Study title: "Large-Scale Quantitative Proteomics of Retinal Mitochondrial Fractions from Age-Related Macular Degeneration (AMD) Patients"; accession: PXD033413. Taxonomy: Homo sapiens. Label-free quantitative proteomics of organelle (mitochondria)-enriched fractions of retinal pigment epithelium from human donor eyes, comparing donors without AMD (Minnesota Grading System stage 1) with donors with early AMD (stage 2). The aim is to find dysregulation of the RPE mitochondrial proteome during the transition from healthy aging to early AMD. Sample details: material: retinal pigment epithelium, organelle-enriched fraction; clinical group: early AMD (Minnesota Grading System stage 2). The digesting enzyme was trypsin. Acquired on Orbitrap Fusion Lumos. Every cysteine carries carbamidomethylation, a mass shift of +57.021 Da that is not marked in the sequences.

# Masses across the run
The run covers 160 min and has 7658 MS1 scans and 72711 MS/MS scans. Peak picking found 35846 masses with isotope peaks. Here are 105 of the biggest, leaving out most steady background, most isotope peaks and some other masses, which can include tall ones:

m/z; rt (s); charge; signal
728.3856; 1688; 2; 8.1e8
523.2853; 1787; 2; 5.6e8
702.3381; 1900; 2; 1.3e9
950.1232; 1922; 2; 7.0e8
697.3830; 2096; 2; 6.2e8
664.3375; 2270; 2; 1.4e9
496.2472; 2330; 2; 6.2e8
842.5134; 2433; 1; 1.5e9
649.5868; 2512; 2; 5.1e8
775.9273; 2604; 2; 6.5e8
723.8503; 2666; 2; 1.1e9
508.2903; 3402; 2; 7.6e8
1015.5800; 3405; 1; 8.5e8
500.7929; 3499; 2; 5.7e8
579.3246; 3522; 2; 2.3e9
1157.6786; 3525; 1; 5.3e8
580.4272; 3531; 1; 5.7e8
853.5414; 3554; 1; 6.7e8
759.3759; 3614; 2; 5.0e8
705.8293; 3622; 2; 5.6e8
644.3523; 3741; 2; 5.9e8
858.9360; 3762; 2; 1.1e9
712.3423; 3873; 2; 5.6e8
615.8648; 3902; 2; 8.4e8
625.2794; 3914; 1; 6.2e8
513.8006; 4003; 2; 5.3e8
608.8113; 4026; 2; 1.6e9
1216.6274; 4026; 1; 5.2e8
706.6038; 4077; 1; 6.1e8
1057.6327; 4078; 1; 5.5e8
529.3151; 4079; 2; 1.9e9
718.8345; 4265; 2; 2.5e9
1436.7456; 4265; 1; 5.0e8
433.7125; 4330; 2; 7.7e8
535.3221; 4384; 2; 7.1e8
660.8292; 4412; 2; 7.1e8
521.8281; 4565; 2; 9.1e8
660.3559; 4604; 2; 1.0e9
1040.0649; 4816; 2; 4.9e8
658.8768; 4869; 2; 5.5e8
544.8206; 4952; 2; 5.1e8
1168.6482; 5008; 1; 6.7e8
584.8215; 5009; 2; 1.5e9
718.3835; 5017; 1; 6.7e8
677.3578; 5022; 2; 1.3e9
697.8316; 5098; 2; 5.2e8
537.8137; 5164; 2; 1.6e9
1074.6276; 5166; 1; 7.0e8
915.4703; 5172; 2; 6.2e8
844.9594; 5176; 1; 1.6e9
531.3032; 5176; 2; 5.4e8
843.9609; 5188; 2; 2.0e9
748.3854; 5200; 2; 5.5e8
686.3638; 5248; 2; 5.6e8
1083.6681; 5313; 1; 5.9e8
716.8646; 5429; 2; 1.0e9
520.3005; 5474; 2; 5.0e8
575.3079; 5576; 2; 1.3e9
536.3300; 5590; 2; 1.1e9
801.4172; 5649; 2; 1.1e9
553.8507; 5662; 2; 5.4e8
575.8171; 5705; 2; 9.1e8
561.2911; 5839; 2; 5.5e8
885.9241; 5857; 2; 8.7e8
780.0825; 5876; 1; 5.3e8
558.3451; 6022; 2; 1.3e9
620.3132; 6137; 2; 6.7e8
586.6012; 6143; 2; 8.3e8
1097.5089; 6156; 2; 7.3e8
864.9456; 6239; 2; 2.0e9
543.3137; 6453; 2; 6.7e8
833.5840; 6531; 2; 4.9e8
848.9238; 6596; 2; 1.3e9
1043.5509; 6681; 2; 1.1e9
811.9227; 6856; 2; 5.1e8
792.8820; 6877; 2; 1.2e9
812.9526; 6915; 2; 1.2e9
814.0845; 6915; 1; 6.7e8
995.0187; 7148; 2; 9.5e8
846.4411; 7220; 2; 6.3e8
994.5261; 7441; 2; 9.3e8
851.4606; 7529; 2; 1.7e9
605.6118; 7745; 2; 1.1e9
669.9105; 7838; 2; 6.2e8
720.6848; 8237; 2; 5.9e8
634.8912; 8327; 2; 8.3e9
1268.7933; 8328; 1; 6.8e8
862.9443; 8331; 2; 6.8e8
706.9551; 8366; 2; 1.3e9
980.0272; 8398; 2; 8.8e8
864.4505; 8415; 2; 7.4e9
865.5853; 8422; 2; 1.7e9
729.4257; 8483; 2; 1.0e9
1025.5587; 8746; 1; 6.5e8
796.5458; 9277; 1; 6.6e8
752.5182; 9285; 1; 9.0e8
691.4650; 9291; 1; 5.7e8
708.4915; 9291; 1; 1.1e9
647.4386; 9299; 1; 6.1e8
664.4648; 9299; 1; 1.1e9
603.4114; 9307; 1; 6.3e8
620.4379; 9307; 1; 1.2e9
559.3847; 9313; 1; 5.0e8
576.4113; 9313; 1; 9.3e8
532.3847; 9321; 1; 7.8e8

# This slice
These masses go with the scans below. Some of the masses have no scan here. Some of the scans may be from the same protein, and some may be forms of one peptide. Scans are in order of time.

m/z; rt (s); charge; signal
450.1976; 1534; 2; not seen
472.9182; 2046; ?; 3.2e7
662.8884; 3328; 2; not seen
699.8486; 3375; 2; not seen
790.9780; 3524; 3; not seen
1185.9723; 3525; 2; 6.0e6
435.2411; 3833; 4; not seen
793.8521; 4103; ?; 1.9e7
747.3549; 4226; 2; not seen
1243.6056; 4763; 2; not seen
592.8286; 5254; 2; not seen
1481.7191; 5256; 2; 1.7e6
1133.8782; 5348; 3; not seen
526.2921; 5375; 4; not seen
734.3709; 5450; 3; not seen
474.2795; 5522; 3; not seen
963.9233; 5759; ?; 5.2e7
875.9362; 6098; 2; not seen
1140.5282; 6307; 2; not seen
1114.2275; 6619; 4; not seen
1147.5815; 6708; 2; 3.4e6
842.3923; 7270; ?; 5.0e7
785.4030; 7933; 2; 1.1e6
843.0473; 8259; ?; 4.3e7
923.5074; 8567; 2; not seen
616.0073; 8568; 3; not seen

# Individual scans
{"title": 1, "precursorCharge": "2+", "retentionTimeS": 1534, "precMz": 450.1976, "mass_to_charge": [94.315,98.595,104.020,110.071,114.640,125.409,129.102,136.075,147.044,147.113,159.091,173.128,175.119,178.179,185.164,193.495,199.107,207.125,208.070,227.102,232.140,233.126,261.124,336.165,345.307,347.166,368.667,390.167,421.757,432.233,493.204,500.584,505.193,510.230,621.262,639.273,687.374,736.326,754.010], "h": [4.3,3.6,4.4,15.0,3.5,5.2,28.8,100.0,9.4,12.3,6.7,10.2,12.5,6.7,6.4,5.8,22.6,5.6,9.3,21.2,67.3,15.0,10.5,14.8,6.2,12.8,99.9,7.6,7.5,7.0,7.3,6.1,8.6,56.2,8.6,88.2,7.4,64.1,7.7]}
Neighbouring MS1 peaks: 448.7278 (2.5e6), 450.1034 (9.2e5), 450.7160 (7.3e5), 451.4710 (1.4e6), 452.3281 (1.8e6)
Rank 1: YPEYDGR
Posterior probability: 99%
Peak annotations: 136.075 imm(Y) | 175.119 y1 | 199.107 internal PE-CO | 227.102 internal PE | 232.140 y2 | 233.126 a2 | 261.124 b2 | 347.166 y3 | 368.667 y6²⁺ | 390.167 b3 | 493.204 y4-NH3 | 505.193 internal PEYD | 510.230 y4 | 621.262 y5-H2O | 639.273 y5 | 736.326 y6

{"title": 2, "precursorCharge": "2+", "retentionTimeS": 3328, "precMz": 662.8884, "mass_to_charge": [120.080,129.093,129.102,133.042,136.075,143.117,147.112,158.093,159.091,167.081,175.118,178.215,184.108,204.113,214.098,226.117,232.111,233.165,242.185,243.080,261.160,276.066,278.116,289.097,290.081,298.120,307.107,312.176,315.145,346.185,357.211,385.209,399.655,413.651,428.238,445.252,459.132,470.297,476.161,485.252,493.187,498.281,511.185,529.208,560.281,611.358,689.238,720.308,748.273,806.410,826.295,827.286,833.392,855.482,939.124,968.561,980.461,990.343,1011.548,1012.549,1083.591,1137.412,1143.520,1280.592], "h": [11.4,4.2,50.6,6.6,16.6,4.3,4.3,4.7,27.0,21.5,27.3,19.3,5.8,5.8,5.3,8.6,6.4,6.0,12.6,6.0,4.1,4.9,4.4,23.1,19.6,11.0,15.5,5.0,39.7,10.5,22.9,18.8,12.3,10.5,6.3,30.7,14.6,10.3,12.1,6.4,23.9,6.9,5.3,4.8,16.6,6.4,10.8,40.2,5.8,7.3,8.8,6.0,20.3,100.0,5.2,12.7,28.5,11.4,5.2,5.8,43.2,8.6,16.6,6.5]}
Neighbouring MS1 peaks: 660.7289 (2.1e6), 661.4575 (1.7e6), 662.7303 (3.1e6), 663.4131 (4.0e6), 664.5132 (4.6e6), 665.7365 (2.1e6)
Rank 1: LKDLPFIVSHR
Posterior probability: 99%
Peak annotations: 120.080 imm(F) | 158.093 y1-NH3 | 175.118 y1 | 242.185 b2 | 312.176 y2 | 357.211 b3 | 428.238 y7²⁺ | 470.297 b4 | 498.281 y4 | 611.358 y5 | 855.482 y7 | 968.561 y8 | 1083.591 y9
Probably mixed in: QMGTECHYFICDVGNR [z=3] - 346.185 y3 | 445.252 y4 | 720.308 y6 | 833.392 y7 | 980.461 y8 | 1143.520 y9

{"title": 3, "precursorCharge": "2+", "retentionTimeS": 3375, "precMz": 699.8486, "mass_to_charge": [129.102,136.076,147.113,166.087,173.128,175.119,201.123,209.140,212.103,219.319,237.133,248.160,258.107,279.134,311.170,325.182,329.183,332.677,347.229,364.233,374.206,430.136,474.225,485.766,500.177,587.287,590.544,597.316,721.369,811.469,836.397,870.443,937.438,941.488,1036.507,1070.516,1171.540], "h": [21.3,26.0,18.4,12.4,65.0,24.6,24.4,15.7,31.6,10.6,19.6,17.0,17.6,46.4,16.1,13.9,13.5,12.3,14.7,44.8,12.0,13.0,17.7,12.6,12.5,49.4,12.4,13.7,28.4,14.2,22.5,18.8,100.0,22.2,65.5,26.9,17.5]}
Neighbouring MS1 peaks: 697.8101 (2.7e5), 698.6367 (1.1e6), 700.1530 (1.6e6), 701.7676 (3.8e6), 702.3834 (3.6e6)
Rank 1: SLQEACLSYVTK
Posterior probability: 99%
Peak annotations: 129.102 y1-H2O | 136.076 imm(Y) | 147.113 y1 | 173.128 a2 | 201.123 b2 | 248.160 y2 | 311.170 b3-H2O | 329.183 b3 | 347.229 y3 | 870.443 y7 | 1070.516 y9

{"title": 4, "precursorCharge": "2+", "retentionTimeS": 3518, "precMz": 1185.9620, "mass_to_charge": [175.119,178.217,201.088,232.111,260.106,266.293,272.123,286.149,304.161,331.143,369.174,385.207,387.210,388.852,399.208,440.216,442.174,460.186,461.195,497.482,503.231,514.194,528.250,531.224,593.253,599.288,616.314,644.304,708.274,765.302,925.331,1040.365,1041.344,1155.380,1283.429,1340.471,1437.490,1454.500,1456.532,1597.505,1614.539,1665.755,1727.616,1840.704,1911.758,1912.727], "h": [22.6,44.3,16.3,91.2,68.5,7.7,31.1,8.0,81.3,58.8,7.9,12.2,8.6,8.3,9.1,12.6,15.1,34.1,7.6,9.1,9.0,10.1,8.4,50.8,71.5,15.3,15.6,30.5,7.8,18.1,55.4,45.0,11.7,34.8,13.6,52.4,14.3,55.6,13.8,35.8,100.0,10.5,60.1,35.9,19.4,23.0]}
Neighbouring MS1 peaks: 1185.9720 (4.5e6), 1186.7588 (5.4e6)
Rank 1: CVAEALLCNGQDDCGDSSDER
Posterior probability: 99%
Peak annotations: 175.119 y1 | 201.088 internal AE | 232.111 a2 | 260.106 b2 | 272.123 internal AEA | 286.149 y2-H2O | 304.161 y2 | 331.143 b3 | 385.207 internal AEAL | 442.174 b4-H2O | 460.186 b4 | 503.231 a5 | 531.224 b5 | 593.253 y5 | 616.314 a6 | 644.304 b6 | 708.274 y6 | 765.302 y7 | 925.331 y8 | 1040.365 y9 | 1155.380 y10 | 1283.429 y11 | 1340.471 y12 | 1437.490 y13-NH3 | 1454.500 y13 | 1597.505 y14-NH3 | 1614.539 y14 | 1727.616 y15 | 1840.704 y16 | 1911.758 y17

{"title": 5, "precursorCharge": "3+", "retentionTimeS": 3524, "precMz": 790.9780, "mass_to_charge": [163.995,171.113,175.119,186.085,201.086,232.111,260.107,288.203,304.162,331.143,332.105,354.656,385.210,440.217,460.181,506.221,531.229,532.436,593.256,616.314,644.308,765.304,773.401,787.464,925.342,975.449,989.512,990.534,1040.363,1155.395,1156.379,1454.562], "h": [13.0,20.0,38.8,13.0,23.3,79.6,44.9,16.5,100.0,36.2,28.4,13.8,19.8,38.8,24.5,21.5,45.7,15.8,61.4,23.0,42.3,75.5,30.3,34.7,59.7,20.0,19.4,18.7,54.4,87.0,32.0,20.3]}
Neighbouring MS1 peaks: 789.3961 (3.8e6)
Same neutral mass as scan 4, in a different charge state and at about the same time. Recurring here: that scan's b6, y1, y2, y5, y7, y8, y9 and y10.
Rank 1: CVAEALLCNGQDDCGDSSDER
Posterior probability: 99%
Peak annotations: 171.113 internal VA | 175.119 y1 | 201.086 internal AE | 232.111 a2 | 260.107 b2 | 304.162 y2 | 331.143 b3 | 332.105 internal CNG | 385.210 internal AEAL | 460.181 b4 | 506.221 y4 | 531.229 b5 | 593.256 y5 | 616.314 a6 | 644.308 b6 | 765.304 y7 | 925.342 y8 | 1040.363 y9 | 1155.395 y10

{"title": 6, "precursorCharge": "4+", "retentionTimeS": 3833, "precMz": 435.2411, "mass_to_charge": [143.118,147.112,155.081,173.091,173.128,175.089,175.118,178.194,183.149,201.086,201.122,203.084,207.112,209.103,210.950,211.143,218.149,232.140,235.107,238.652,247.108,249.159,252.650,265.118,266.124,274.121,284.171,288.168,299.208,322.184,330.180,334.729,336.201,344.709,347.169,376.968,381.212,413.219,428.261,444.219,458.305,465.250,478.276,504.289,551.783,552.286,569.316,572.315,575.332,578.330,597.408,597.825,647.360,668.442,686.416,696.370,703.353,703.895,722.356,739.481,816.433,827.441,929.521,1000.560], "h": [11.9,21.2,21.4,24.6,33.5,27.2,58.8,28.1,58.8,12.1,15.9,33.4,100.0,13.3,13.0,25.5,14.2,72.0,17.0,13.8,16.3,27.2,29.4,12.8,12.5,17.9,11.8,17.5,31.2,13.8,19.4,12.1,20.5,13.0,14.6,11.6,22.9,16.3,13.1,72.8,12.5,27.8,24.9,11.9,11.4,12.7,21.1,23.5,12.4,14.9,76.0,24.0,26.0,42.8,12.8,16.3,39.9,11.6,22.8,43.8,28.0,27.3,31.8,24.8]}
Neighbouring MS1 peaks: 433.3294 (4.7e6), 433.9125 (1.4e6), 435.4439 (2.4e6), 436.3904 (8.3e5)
Rank 1: AYPLVGHALLMKPDGR
Posterior probability: 99%
Peak annotations: 175.118 y1 | 207.112 a2 | 232.140 y2 | 235.107 b2 | 266.124 internal GHA | 322.184 internal HAL | 347.169 y3 | 444.219 y4 | 504.289 internal PLVGH | 569.316 y10²⁺ | 572.315 y5 | 575.332 internal PLVGHA | 597.825 y11²⁺ | 647.360 y12²⁺ | 703.353 y6 | 703.895 y13²⁺ | 816.433 y7 | 929.521 y8 | 1000.560 y9
Probably mixed in: MAAPVLLR [z=2] - 203.084 b2 | 274.121 b3 | 597.408 y5 | 668.442 y6 | 739.481 y7

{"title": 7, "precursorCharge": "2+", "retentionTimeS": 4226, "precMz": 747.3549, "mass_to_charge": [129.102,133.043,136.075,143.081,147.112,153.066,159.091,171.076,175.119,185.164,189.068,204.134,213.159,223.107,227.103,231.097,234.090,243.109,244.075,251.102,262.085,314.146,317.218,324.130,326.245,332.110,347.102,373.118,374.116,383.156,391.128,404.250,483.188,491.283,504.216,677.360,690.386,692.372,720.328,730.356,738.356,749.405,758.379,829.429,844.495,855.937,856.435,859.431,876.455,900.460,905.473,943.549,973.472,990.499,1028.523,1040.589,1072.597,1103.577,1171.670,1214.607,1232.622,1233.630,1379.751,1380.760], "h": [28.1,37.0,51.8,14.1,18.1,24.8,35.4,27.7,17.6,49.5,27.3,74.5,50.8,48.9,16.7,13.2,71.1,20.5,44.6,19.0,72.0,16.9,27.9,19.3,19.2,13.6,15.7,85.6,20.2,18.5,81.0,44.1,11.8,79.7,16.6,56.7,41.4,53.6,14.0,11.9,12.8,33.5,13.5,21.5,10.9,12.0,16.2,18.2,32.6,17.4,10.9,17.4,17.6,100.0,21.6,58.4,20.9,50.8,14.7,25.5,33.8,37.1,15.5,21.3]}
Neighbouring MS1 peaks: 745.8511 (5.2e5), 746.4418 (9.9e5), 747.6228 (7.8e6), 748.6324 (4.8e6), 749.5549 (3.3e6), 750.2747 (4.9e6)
Rank 1: CTELNQAWSSLGK
Posterior probability: 99%
Peak annotations: 129.102 y1-H2O | 133.043 a1 | 147.112 y1 | 159.091 imm(W) | 204.134 y2 | 231.097 internal TE | 234.090 a2 | 243.109 internal NQ | 244.075 b2-H2O | 262.085 b2 | 314.146 internal NQA | 317.218 y3 | 373.118 b3-H2O | 391.128 b3 | 404.250 y4 | 491.283 y5 | 504.216 b4 | 677.360 y6 | 738.356 parent-H2O²⁺ | 859.431 y8-NH3 | 876.455 y8 | 973.472 y9-NH3 | 990.499 y9 | 1103.577 y10 | 1214.607 y11-H2O | 1232.622 y11 | 1233.630 y11 isotope

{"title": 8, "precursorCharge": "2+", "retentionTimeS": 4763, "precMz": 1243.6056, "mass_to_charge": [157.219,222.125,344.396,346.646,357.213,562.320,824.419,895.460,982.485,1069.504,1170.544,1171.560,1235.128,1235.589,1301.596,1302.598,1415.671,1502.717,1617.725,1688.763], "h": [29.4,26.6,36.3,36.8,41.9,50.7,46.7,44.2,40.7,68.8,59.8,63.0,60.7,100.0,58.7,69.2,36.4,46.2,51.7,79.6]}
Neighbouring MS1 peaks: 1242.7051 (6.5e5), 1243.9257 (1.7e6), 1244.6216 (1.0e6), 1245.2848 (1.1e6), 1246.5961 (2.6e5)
Rank 1: LKDLNSQADSLMTSSAFDTSQVK
Posterior probability: 90%
Peak annotations: 357.213 b3 | 562.320 y5 | 824.419 y7 | 895.460 y8 | 982.485 y9 | 1069.504 y10 | 1170.544 y11 | 1301.596 y12 | 1302.598 y12 isotope

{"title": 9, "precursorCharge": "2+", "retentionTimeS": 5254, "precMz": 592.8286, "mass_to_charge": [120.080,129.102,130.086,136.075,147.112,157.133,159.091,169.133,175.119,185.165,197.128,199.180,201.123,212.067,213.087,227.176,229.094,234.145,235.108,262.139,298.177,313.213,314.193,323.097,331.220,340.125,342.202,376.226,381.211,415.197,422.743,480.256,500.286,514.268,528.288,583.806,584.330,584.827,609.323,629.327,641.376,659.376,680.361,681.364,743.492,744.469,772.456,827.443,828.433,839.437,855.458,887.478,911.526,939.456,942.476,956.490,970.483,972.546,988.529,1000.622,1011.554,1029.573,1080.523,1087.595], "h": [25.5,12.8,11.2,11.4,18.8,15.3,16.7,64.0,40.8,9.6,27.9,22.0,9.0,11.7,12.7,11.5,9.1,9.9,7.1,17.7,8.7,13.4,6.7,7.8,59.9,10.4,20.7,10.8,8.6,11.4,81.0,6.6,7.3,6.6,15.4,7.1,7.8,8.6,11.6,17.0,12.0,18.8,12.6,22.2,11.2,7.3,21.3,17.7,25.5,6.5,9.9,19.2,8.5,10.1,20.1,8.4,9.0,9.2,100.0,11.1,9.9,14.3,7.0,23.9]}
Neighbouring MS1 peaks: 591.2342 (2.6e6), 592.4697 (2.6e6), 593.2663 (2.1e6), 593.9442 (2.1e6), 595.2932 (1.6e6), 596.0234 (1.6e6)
Rank 1: PVTDIEEIIR
Posterior probability: 99%
Peak annotations: 169.133 a2 | 175.119 y1 | 197.128 b2 | 298.177 b3 | 659.376 y5 | 772.456 y6 | 887.478 y7 | 988.529 y8 | 1087.595 y9

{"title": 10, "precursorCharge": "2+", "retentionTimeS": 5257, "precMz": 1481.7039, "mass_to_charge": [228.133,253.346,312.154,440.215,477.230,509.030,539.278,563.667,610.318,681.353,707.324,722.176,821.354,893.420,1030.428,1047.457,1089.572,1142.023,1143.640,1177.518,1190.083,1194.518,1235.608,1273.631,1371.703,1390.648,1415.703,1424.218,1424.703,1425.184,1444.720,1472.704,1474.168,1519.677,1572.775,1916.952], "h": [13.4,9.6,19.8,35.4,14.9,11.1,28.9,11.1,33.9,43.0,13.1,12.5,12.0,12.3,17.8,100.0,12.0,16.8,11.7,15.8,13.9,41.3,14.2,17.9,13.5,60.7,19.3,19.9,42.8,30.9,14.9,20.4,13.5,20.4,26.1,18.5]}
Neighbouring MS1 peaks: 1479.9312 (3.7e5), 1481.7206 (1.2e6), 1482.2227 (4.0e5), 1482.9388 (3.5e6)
Rank 1: DPVQVAAPSDHGVGIEPVFPENTENSEK
Posterior probability: 99%
Peak annotations: 228.133 internal VQ | 312.154 b3 | 440.215 b4 | 477.230 y4 | 539.278 b5 | 610.318 b6 | 681.353 b7 | 707.324 y6 | 821.354 y7 | 1030.428 y9-NH3 | 1047.457 y9 | 1177.518 y10-NH3 | 1194.518 y10 | 1273.631 b13 | 1390.648 y12 | 1415.703 y27-NH3²⁺ | 1424.218 y27²⁺ | 1472.704 parent-H2O²⁺ | 1519.677 y13 | 1572.775 b16

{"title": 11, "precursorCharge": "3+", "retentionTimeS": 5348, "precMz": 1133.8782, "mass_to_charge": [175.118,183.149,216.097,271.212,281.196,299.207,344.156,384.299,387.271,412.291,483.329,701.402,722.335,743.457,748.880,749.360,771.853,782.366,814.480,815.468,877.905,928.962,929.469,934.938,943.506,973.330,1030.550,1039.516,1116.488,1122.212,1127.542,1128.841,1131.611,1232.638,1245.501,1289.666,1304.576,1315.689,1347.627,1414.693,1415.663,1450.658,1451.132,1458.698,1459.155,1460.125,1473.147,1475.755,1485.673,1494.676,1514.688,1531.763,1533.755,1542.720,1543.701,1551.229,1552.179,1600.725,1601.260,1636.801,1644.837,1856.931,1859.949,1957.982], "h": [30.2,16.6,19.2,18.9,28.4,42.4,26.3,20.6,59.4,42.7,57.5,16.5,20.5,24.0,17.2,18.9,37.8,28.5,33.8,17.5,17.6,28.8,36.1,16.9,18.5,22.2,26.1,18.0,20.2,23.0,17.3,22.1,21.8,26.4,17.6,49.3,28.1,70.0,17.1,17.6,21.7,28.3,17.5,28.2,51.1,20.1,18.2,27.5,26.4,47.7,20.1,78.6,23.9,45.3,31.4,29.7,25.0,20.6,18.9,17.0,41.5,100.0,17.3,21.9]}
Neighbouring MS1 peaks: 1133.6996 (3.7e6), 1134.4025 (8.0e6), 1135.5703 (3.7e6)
Rank 1: KAVLASMDNENMHTPDIGGQGTTSEAIQDVIR picked at isotope +1
Posterior probability: 60%
Competing matches: KAVLASMDNEN(+0.98)MHTPDIGGQGTTSEAIQDVIR [15%]; KAVLASMDN(+0.98)ENMHTPDIGGQGTTSEAIQDVIR [10%]
Peak annotations for the leading candidate: 175.118 y1 | 271.212 a3 | 281.196 b3-H2O | 299.207 b3 | 344.156 internal GQGT | 384.299 a4 | 387.271 y3 | 412.291 b4 | 483.329 b5 | 701.402 b7 | 771.853 b14²⁺ | 814.480 y7 | 877.905 b16²⁺ | 928.962 y18²⁺ | 929.469 y18²⁺ isotope | 943.506 y8 | 1030.550 y9 | 1039.516 y20-NH3²⁺ | 1127.542 parent-H2O³⁺ | 1131.611 y10 | 1232.638 y11 | 1289.666 y12 | 1304.576 b12 | 1485.673 y28-NH3²⁺ | 1531.763 y15 | 1542.720 b14 | 1644.837 y16 | 1856.931 y18 | 1957.982 y19

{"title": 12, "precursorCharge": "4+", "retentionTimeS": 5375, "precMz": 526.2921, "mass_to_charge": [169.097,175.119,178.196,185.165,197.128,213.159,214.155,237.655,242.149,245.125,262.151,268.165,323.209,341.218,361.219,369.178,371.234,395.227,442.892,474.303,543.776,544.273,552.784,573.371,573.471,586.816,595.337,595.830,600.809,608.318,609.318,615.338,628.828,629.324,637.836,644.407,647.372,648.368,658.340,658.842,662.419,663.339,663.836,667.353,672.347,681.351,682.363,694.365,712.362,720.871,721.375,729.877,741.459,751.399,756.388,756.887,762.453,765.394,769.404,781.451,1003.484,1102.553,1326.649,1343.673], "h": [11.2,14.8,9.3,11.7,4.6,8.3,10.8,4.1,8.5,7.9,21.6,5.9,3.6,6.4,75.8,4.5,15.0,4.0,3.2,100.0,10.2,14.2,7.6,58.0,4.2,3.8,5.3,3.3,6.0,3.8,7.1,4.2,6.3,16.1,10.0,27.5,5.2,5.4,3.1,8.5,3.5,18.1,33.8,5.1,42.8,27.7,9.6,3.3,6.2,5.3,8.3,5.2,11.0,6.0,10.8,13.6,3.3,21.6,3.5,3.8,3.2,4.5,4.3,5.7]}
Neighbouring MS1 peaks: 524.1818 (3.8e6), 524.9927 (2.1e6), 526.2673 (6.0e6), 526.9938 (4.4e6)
Rank 1: QLVFHIGHGDLGSPAVLVSR
Posterior probability: 99%
Peak annotations: 169.097 internal PA | 175.119 y1 | 185.165 internal LV-CO | 213.159 internal LV | 214.155 a2 | 237.655 y4²⁺ | 242.149 b2 | 245.125 y2-NH3 | 262.151 y2 | 268.165 internal PAV | 323.209 b3-H2O | 341.218 b3 | 361.219 y3 | 371.234 y7²⁺ | 474.303 y4 | 543.776 b10-H2O²⁺ | 544.273 b10-NH3²⁺ | 552.784 b10²⁺ | 573.371 y5 | 600.809 b11-NH3²⁺ | 608.318 b5-NH3 | 609.318 b11²⁺ | 628.828 b12-H2O²⁺ | 629.324 b12-NH3²⁺ | 637.836 b12²⁺ | 644.407 y6 | 672.347 b13-H2O²⁺ | 681.351 b13²⁺ | 720.871 b14-H2O²⁺ | 721.375 b14-H2O²⁺ isotope | 729.877 b14²⁺ | 741.459 y7 | 756.388 b15-H2O²⁺ | 756.887 b15-NH3²⁺ | 765.394 b15²⁺ | 1343.673 b13-H2O

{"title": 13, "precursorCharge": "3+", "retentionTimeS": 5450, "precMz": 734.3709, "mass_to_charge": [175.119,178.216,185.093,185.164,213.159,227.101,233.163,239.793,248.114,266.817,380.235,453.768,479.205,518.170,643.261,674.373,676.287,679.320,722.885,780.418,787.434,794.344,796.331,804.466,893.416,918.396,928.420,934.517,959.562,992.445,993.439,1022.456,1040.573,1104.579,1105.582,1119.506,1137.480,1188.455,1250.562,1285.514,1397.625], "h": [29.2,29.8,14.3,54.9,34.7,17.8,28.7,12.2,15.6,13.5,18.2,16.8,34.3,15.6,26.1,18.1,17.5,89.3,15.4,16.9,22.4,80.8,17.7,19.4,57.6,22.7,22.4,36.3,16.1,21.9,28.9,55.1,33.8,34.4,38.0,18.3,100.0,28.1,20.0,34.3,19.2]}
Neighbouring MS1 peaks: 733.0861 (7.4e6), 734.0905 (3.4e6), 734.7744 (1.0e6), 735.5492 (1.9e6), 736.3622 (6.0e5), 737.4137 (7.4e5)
Rank 1: QHKPSIIFIDEVDSLCGSR
Posterior probability: 99%
Peak annotations: 175.119 y1 | 185.093 internal PS | 248.114 b2-H2O | 479.205 y4 | 674.373 b6-NH3 | 679.320 y6 | 787.434 b7-NH3 | 794.344 y7 | 804.466 b7 | 893.416 y8 | 934.517 b8-NH3 | 1022.456 y9 | 1137.480 y10 | 1250.562 y11 | 1397.625 y12

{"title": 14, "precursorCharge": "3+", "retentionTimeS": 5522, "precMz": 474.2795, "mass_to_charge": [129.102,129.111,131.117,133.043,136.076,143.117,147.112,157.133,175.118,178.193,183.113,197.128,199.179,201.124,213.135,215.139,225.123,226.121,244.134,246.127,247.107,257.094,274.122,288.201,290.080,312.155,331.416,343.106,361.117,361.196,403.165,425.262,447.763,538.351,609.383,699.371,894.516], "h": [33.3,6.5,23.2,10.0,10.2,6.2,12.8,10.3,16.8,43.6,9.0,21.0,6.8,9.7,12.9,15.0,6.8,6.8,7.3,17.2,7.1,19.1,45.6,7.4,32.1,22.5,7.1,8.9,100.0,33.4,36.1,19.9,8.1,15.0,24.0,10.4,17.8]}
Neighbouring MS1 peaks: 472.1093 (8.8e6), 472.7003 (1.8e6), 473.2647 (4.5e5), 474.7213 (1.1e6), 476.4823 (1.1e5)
Rank 1: DKGLLGDIAIHLR
Posterior probability: 99%
Peak annotations: 175.118 y1 | 213.135 y3²⁺ | 226.121 b2-H2O | 244.134 b2 | 288.201 y2 | 425.262 y3 | 447.763 y8²⁺ | 538.351 y4 | 609.383 y5 | 699.371 b7 | 894.516 y8

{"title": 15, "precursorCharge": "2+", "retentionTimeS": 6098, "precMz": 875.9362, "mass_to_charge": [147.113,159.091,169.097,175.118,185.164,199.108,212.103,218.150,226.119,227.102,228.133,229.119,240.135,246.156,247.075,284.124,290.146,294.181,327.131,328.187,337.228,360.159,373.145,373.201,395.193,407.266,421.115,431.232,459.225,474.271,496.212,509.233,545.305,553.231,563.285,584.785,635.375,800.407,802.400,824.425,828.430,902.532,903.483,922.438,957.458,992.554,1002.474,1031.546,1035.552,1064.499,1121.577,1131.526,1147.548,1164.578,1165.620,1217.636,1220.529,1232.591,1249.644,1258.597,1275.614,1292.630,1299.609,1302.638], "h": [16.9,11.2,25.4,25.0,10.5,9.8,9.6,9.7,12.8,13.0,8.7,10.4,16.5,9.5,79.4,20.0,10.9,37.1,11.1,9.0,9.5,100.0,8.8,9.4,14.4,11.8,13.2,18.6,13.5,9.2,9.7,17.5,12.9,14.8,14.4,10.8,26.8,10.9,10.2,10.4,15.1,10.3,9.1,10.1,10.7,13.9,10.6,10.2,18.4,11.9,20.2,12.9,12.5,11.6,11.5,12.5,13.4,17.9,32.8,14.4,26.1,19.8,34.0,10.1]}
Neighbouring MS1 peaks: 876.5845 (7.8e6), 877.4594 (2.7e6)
Rank 1: MDLVQEDQR(+0.98)DLIFK
Posterior probability: 99%
Peak annotations: 147.113 y1 | 247.075 b2 | 294.181 y2 | 328.187 internal DLV | 360.159 b3 | 407.266 y3 | 431.232 a4 | 459.225 b4 | 635.375 y5 | 903.483 y7-NH3 | 1035.552 y8 | 1147.548 y9-NH3 | 1164.578 y9 | 1275.614 y10-NH3 | 1292.630 y10

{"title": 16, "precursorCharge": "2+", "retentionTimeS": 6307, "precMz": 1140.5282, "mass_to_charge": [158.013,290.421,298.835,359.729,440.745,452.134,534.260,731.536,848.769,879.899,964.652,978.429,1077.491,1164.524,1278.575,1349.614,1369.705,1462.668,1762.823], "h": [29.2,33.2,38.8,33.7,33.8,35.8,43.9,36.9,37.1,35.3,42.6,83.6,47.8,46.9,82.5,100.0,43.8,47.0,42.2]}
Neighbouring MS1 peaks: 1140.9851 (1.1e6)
Rank 1: VMSSIGNELANSVWEESSQGR
Posterior probability: 90%
Peak annotations: 534.260 y5 | 978.429 y8 | 1077.491 y9 | 1164.524 y10 | 1278.575 y11 | 1349.614 y12 | 1462.668 y13 | 1762.823 y16

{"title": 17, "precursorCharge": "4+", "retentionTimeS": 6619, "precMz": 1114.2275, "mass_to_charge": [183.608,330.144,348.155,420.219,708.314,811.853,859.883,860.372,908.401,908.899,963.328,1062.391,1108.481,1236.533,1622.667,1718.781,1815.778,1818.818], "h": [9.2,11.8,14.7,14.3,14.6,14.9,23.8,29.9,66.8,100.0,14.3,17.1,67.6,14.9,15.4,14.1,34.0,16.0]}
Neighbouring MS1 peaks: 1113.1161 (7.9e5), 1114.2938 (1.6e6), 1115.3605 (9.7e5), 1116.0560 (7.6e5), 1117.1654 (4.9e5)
Rank 1: QCACAEDQVLDADGVTCLANPSYVPPPQCQPGEFACANSR picked at isotope +1
Posterior probability: 30%
Competing matches: QCACAEDQVLDADGVTCLAN(+0.98)PSYVPPPQCQPGEFACANSR [25%]; QCACAEDQVLDADGVTCLANPSYVPPPQ(+0.98)CQPGEFACANSR [5%]
Peak annotations for the leading candidate: 330.144 internal PSY-H2O | 348.155 internal PSY | 708.314 internal PPPQCQ | 859.883 y15²⁺ | 908.401 y16²⁺ | 908.899 y16²⁺ isotope | 963.328 b8 | 1062.391 b9 | 1108.481 y10 | 1236.533 y11 | 1815.778 y16

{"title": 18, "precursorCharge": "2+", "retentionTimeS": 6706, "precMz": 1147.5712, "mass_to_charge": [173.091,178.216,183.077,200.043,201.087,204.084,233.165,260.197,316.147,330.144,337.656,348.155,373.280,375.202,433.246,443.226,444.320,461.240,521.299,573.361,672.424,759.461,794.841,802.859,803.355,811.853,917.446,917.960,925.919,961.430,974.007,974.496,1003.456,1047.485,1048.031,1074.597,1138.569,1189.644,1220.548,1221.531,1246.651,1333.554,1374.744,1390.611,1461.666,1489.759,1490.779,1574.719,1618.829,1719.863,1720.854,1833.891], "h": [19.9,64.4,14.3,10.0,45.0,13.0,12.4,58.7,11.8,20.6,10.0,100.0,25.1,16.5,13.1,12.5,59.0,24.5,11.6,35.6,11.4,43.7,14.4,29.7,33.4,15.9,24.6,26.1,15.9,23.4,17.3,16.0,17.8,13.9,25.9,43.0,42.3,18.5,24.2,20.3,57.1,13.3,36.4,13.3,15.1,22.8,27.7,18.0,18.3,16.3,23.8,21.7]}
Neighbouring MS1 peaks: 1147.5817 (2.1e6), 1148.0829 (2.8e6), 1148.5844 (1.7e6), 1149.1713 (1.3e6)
Rank 1: EAFLNTEDKGDSLDSVEALIK
Posterior probability: 99%
Peak annotations: 173.091 a2 | 183.077 b2-H2O | 201.087 b2 | 260.197 y2 | 316.147 internal DSL | 330.144 b3-H2O | 348.155 b3 | 373.280 y3 | 375.202 internal FLN | 433.246 a4 | 443.226 b4-H2O | 444.320 y4 | 461.240 b4 | 573.361 y5 | 672.424 y6 | 759.461 y7 | 802.859 b15-H2O²⁺ | 803.355 b15-NH3²⁺ | 811.853 b15²⁺ | 917.446 y17²⁺ | 925.919 b17²⁺ | 961.430 b18²⁺ | 974.007 y18²⁺ | 1074.597 y10 | 1138.569 parent-H2O²⁺ | 1189.644 y11 | 1220.548 b11 | 1246.651 y12 | 1374.744 y13 | 1489.759 y14 | 1618.829 y15 | 1719.863 y16 | 1720.854 y16 isotope | 1833.891 y17

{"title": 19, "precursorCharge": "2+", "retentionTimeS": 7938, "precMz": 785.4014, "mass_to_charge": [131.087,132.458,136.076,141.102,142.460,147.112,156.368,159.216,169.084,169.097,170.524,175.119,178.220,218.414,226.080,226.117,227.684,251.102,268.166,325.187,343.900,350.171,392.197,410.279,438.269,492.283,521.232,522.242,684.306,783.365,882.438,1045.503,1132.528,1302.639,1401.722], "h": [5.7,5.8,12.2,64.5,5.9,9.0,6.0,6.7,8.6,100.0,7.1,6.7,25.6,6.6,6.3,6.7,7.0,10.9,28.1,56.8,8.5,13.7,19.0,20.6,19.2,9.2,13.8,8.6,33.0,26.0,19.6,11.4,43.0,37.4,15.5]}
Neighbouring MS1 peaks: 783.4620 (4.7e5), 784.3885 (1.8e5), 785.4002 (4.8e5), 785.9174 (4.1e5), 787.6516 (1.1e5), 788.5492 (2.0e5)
Rank 1: PAVGISYVVYENMK
Posterior probability: 99%
Peak annotations: 136.076 imm(Y) | 141.102 a2 | 147.112 y1 | 169.097 b2 | 251.102 internal SY | 268.166 b3 | 325.187 b4 | 350.171 internal SYV | 392.197 y3 | 410.279 a5 | 438.269 b5 | 521.232 y4 | 684.306 y5 | 783.365 y6 | 882.438 y7 | 1045.503 y8 | 1132.528 y9 | 1302.639 y11 | 1401.722 y12

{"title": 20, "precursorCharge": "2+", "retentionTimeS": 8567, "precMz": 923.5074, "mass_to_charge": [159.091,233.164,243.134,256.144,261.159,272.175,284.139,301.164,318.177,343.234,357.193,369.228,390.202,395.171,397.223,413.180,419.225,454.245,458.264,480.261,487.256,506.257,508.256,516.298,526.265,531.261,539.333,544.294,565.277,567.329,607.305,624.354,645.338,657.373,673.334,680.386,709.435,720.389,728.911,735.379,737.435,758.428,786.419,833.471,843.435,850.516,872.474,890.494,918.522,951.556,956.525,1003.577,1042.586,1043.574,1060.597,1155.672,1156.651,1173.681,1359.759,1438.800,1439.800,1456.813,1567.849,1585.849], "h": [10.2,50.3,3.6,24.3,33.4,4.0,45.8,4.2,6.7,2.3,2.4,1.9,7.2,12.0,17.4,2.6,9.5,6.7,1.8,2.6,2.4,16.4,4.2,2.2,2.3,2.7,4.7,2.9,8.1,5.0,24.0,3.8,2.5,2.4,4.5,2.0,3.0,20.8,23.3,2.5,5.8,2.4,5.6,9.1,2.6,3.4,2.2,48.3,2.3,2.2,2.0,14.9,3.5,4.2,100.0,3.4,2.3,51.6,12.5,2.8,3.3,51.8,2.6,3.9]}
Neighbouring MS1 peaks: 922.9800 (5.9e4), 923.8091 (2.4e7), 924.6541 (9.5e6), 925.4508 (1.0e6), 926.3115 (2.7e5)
Rank 1: FLEPWLGLGLLTSTGNK
Posterior probability: 99%
Peak annotations: 159.091 imm(W) | 233.164 a2 | 243.134 internal LE | 256.144 internal PW-CO | 261.159 b2 | 284.139 internal PW | 318.177 y3 | 357.193 internal WLG | 390.202 b3 | 395.171 internal EPW-H2O | 397.223 internal PWL | 413.180 internal EPW | 419.225 y4 | 454.245 internal PWLG | 487.256 b4 | 506.257 y5 | 526.265 internal LEPW | 567.329 internal PWLGL | 607.305 y6 | 624.354 internal PWLGLG | 645.338 a5 | 673.334 b5 | 680.386 y13²⁺ | 720.389 y7 | 728.911 y14²⁺ | 758.428 a6 | 786.419 b6 | 833.471 y8 | 843.435 b7 | 872.474 y9-H2O | 890.494 y9 | 956.525 b8 | 1003.577 y10 | 1042.586 y11-H2O | 1043.574 y11-NH3 | 1060.597 y11 | 1155.672 y12-H2O | 1156.651 y12-NH3 | 1173.681 y12 | 1359.759 y13 | 1438.800 y14-H2O | 1439.800 y14-NH3 | 1456.813 y14 | 1567.849 b15-H2O | 1585.849 b15

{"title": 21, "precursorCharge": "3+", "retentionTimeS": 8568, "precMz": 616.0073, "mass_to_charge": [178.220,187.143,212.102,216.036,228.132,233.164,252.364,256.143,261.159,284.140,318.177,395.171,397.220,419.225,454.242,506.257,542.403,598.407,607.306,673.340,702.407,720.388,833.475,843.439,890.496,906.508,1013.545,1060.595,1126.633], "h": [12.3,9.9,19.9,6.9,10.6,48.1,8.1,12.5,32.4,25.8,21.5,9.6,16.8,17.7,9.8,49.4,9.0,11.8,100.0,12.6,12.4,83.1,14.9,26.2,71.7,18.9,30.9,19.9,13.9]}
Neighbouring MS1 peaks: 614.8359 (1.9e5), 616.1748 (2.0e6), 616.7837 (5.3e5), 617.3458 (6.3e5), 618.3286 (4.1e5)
Same neutral mass as scan 20, in a different charge state and at about the same time. Shared peaks include that scan's y3, y4, y5, y6, y7, y8, y9 and y11.
Rank 1: FLEPWLGLGLLTSTGNK
Posterior probability: 99%
Peak annotations: 228.132 internal GLG | 233.164 a2 | 256.143 internal PW-CO | 261.159 b2 | 284.140 internal PW | 318.177 y3 | 419.225 y4 | 454.242 internal PWLG | 506.257 y5 | 607.306 y6 | 673.340 b5 | 720.388 y7 | 833.475 y8 | 843.439 b7 | 890.496 y9 | 1013.545 b9 | 1060.595 y11 | 1126.633 b10

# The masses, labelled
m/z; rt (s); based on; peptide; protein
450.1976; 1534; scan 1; YPEYDGR; TPP2
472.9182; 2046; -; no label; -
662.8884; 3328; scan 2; LKDLPFIVSHR; TPP2
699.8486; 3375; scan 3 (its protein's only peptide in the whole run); SLQEACLSYVTK; NPRL2 (rests on one peptide)
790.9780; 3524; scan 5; CVAEALLCNGQDDCGDSSDER; LRP1
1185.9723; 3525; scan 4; CVAEALLCNGQDDCGDSSDER; LRP1
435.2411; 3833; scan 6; AYPLVGHALLMKPDGR; CYP4V2
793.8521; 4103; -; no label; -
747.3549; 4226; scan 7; CTELNQAWSSLGK; SPTAN1
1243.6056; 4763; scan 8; LKDLNSQADSLMTSSAFDTSQVK; SPTAN1
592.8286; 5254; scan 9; PVTDIEEIIR; SLC25A24
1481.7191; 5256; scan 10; DPVQVAAPSDHGVGIEPVFPENTENSEK; TPP2
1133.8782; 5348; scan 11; KAVLASMDNENMHTPDIGGQGTTSEAIQDVIR picked at isotope +1 (modification uncertain); IDH3G
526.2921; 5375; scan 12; QLVFHIGHGDLGSPAVLVSR; H6PD
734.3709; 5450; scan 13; QHKPSIIFIDEVDSLCGSR; VPS4A
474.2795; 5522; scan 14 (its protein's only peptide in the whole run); DKGLLGDIAIHLR; ADGRV1 (rests on one peptide)
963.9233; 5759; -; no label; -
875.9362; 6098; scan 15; MDLVQEDQR(+0.98)DLIFK; RRAGA (or a close relative)
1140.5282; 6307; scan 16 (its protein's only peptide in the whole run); VMSSIGNELANSVWEESSQGR; AGAP1 (rests on one peptide)
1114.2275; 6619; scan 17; QCACAEDQVLDADGVTCLANPSYVPPPQCQPGEFACANSR picked at isotope +1 (only a guess); LRP1, if the peptide is right
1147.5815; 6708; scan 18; EAFLNTEDKGDSLDSVEALIK; SPTAN1
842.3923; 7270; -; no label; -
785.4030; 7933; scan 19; PAVGISYVVYENMK; SLC25A24
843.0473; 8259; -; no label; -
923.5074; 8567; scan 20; FLEPWLGLGLLTSTGNK; CYP4V2
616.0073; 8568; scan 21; FLEPWLGLGLLTSTGNK; CYP4V2

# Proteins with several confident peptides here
- Scans 1, 2 and 10: 3 peptides of Tripeptidyl-peptidase 2 (TPP2, P29144). These scans cover residues 30-36, 537-564 and 903-913 of its 1249 residues.
- Scans 6, 20 and 21: 2 peptides of Cytochrome P450 4V2 (CYP4V2, Q6ZWL3). These scans cover residues 56-71 and 126-142 of its 525 residues.
- Scans 7, 8 and 18: 3 peptides of Spectrin alpha chain, non-erythrocytic 1 (SPTAN1, Q13813). These scans cover residues 1314-1326, 1465-1485 and 1714-1736 of its 2472 residues.
- Scans 9 and 19: 2 peptides of Mitochondrial adenyl nucleotide antiporter SLC25A24 (SLC25A24, Q6NUK1). These scans cover residues 155-164 and 456-469 of its 477 residues.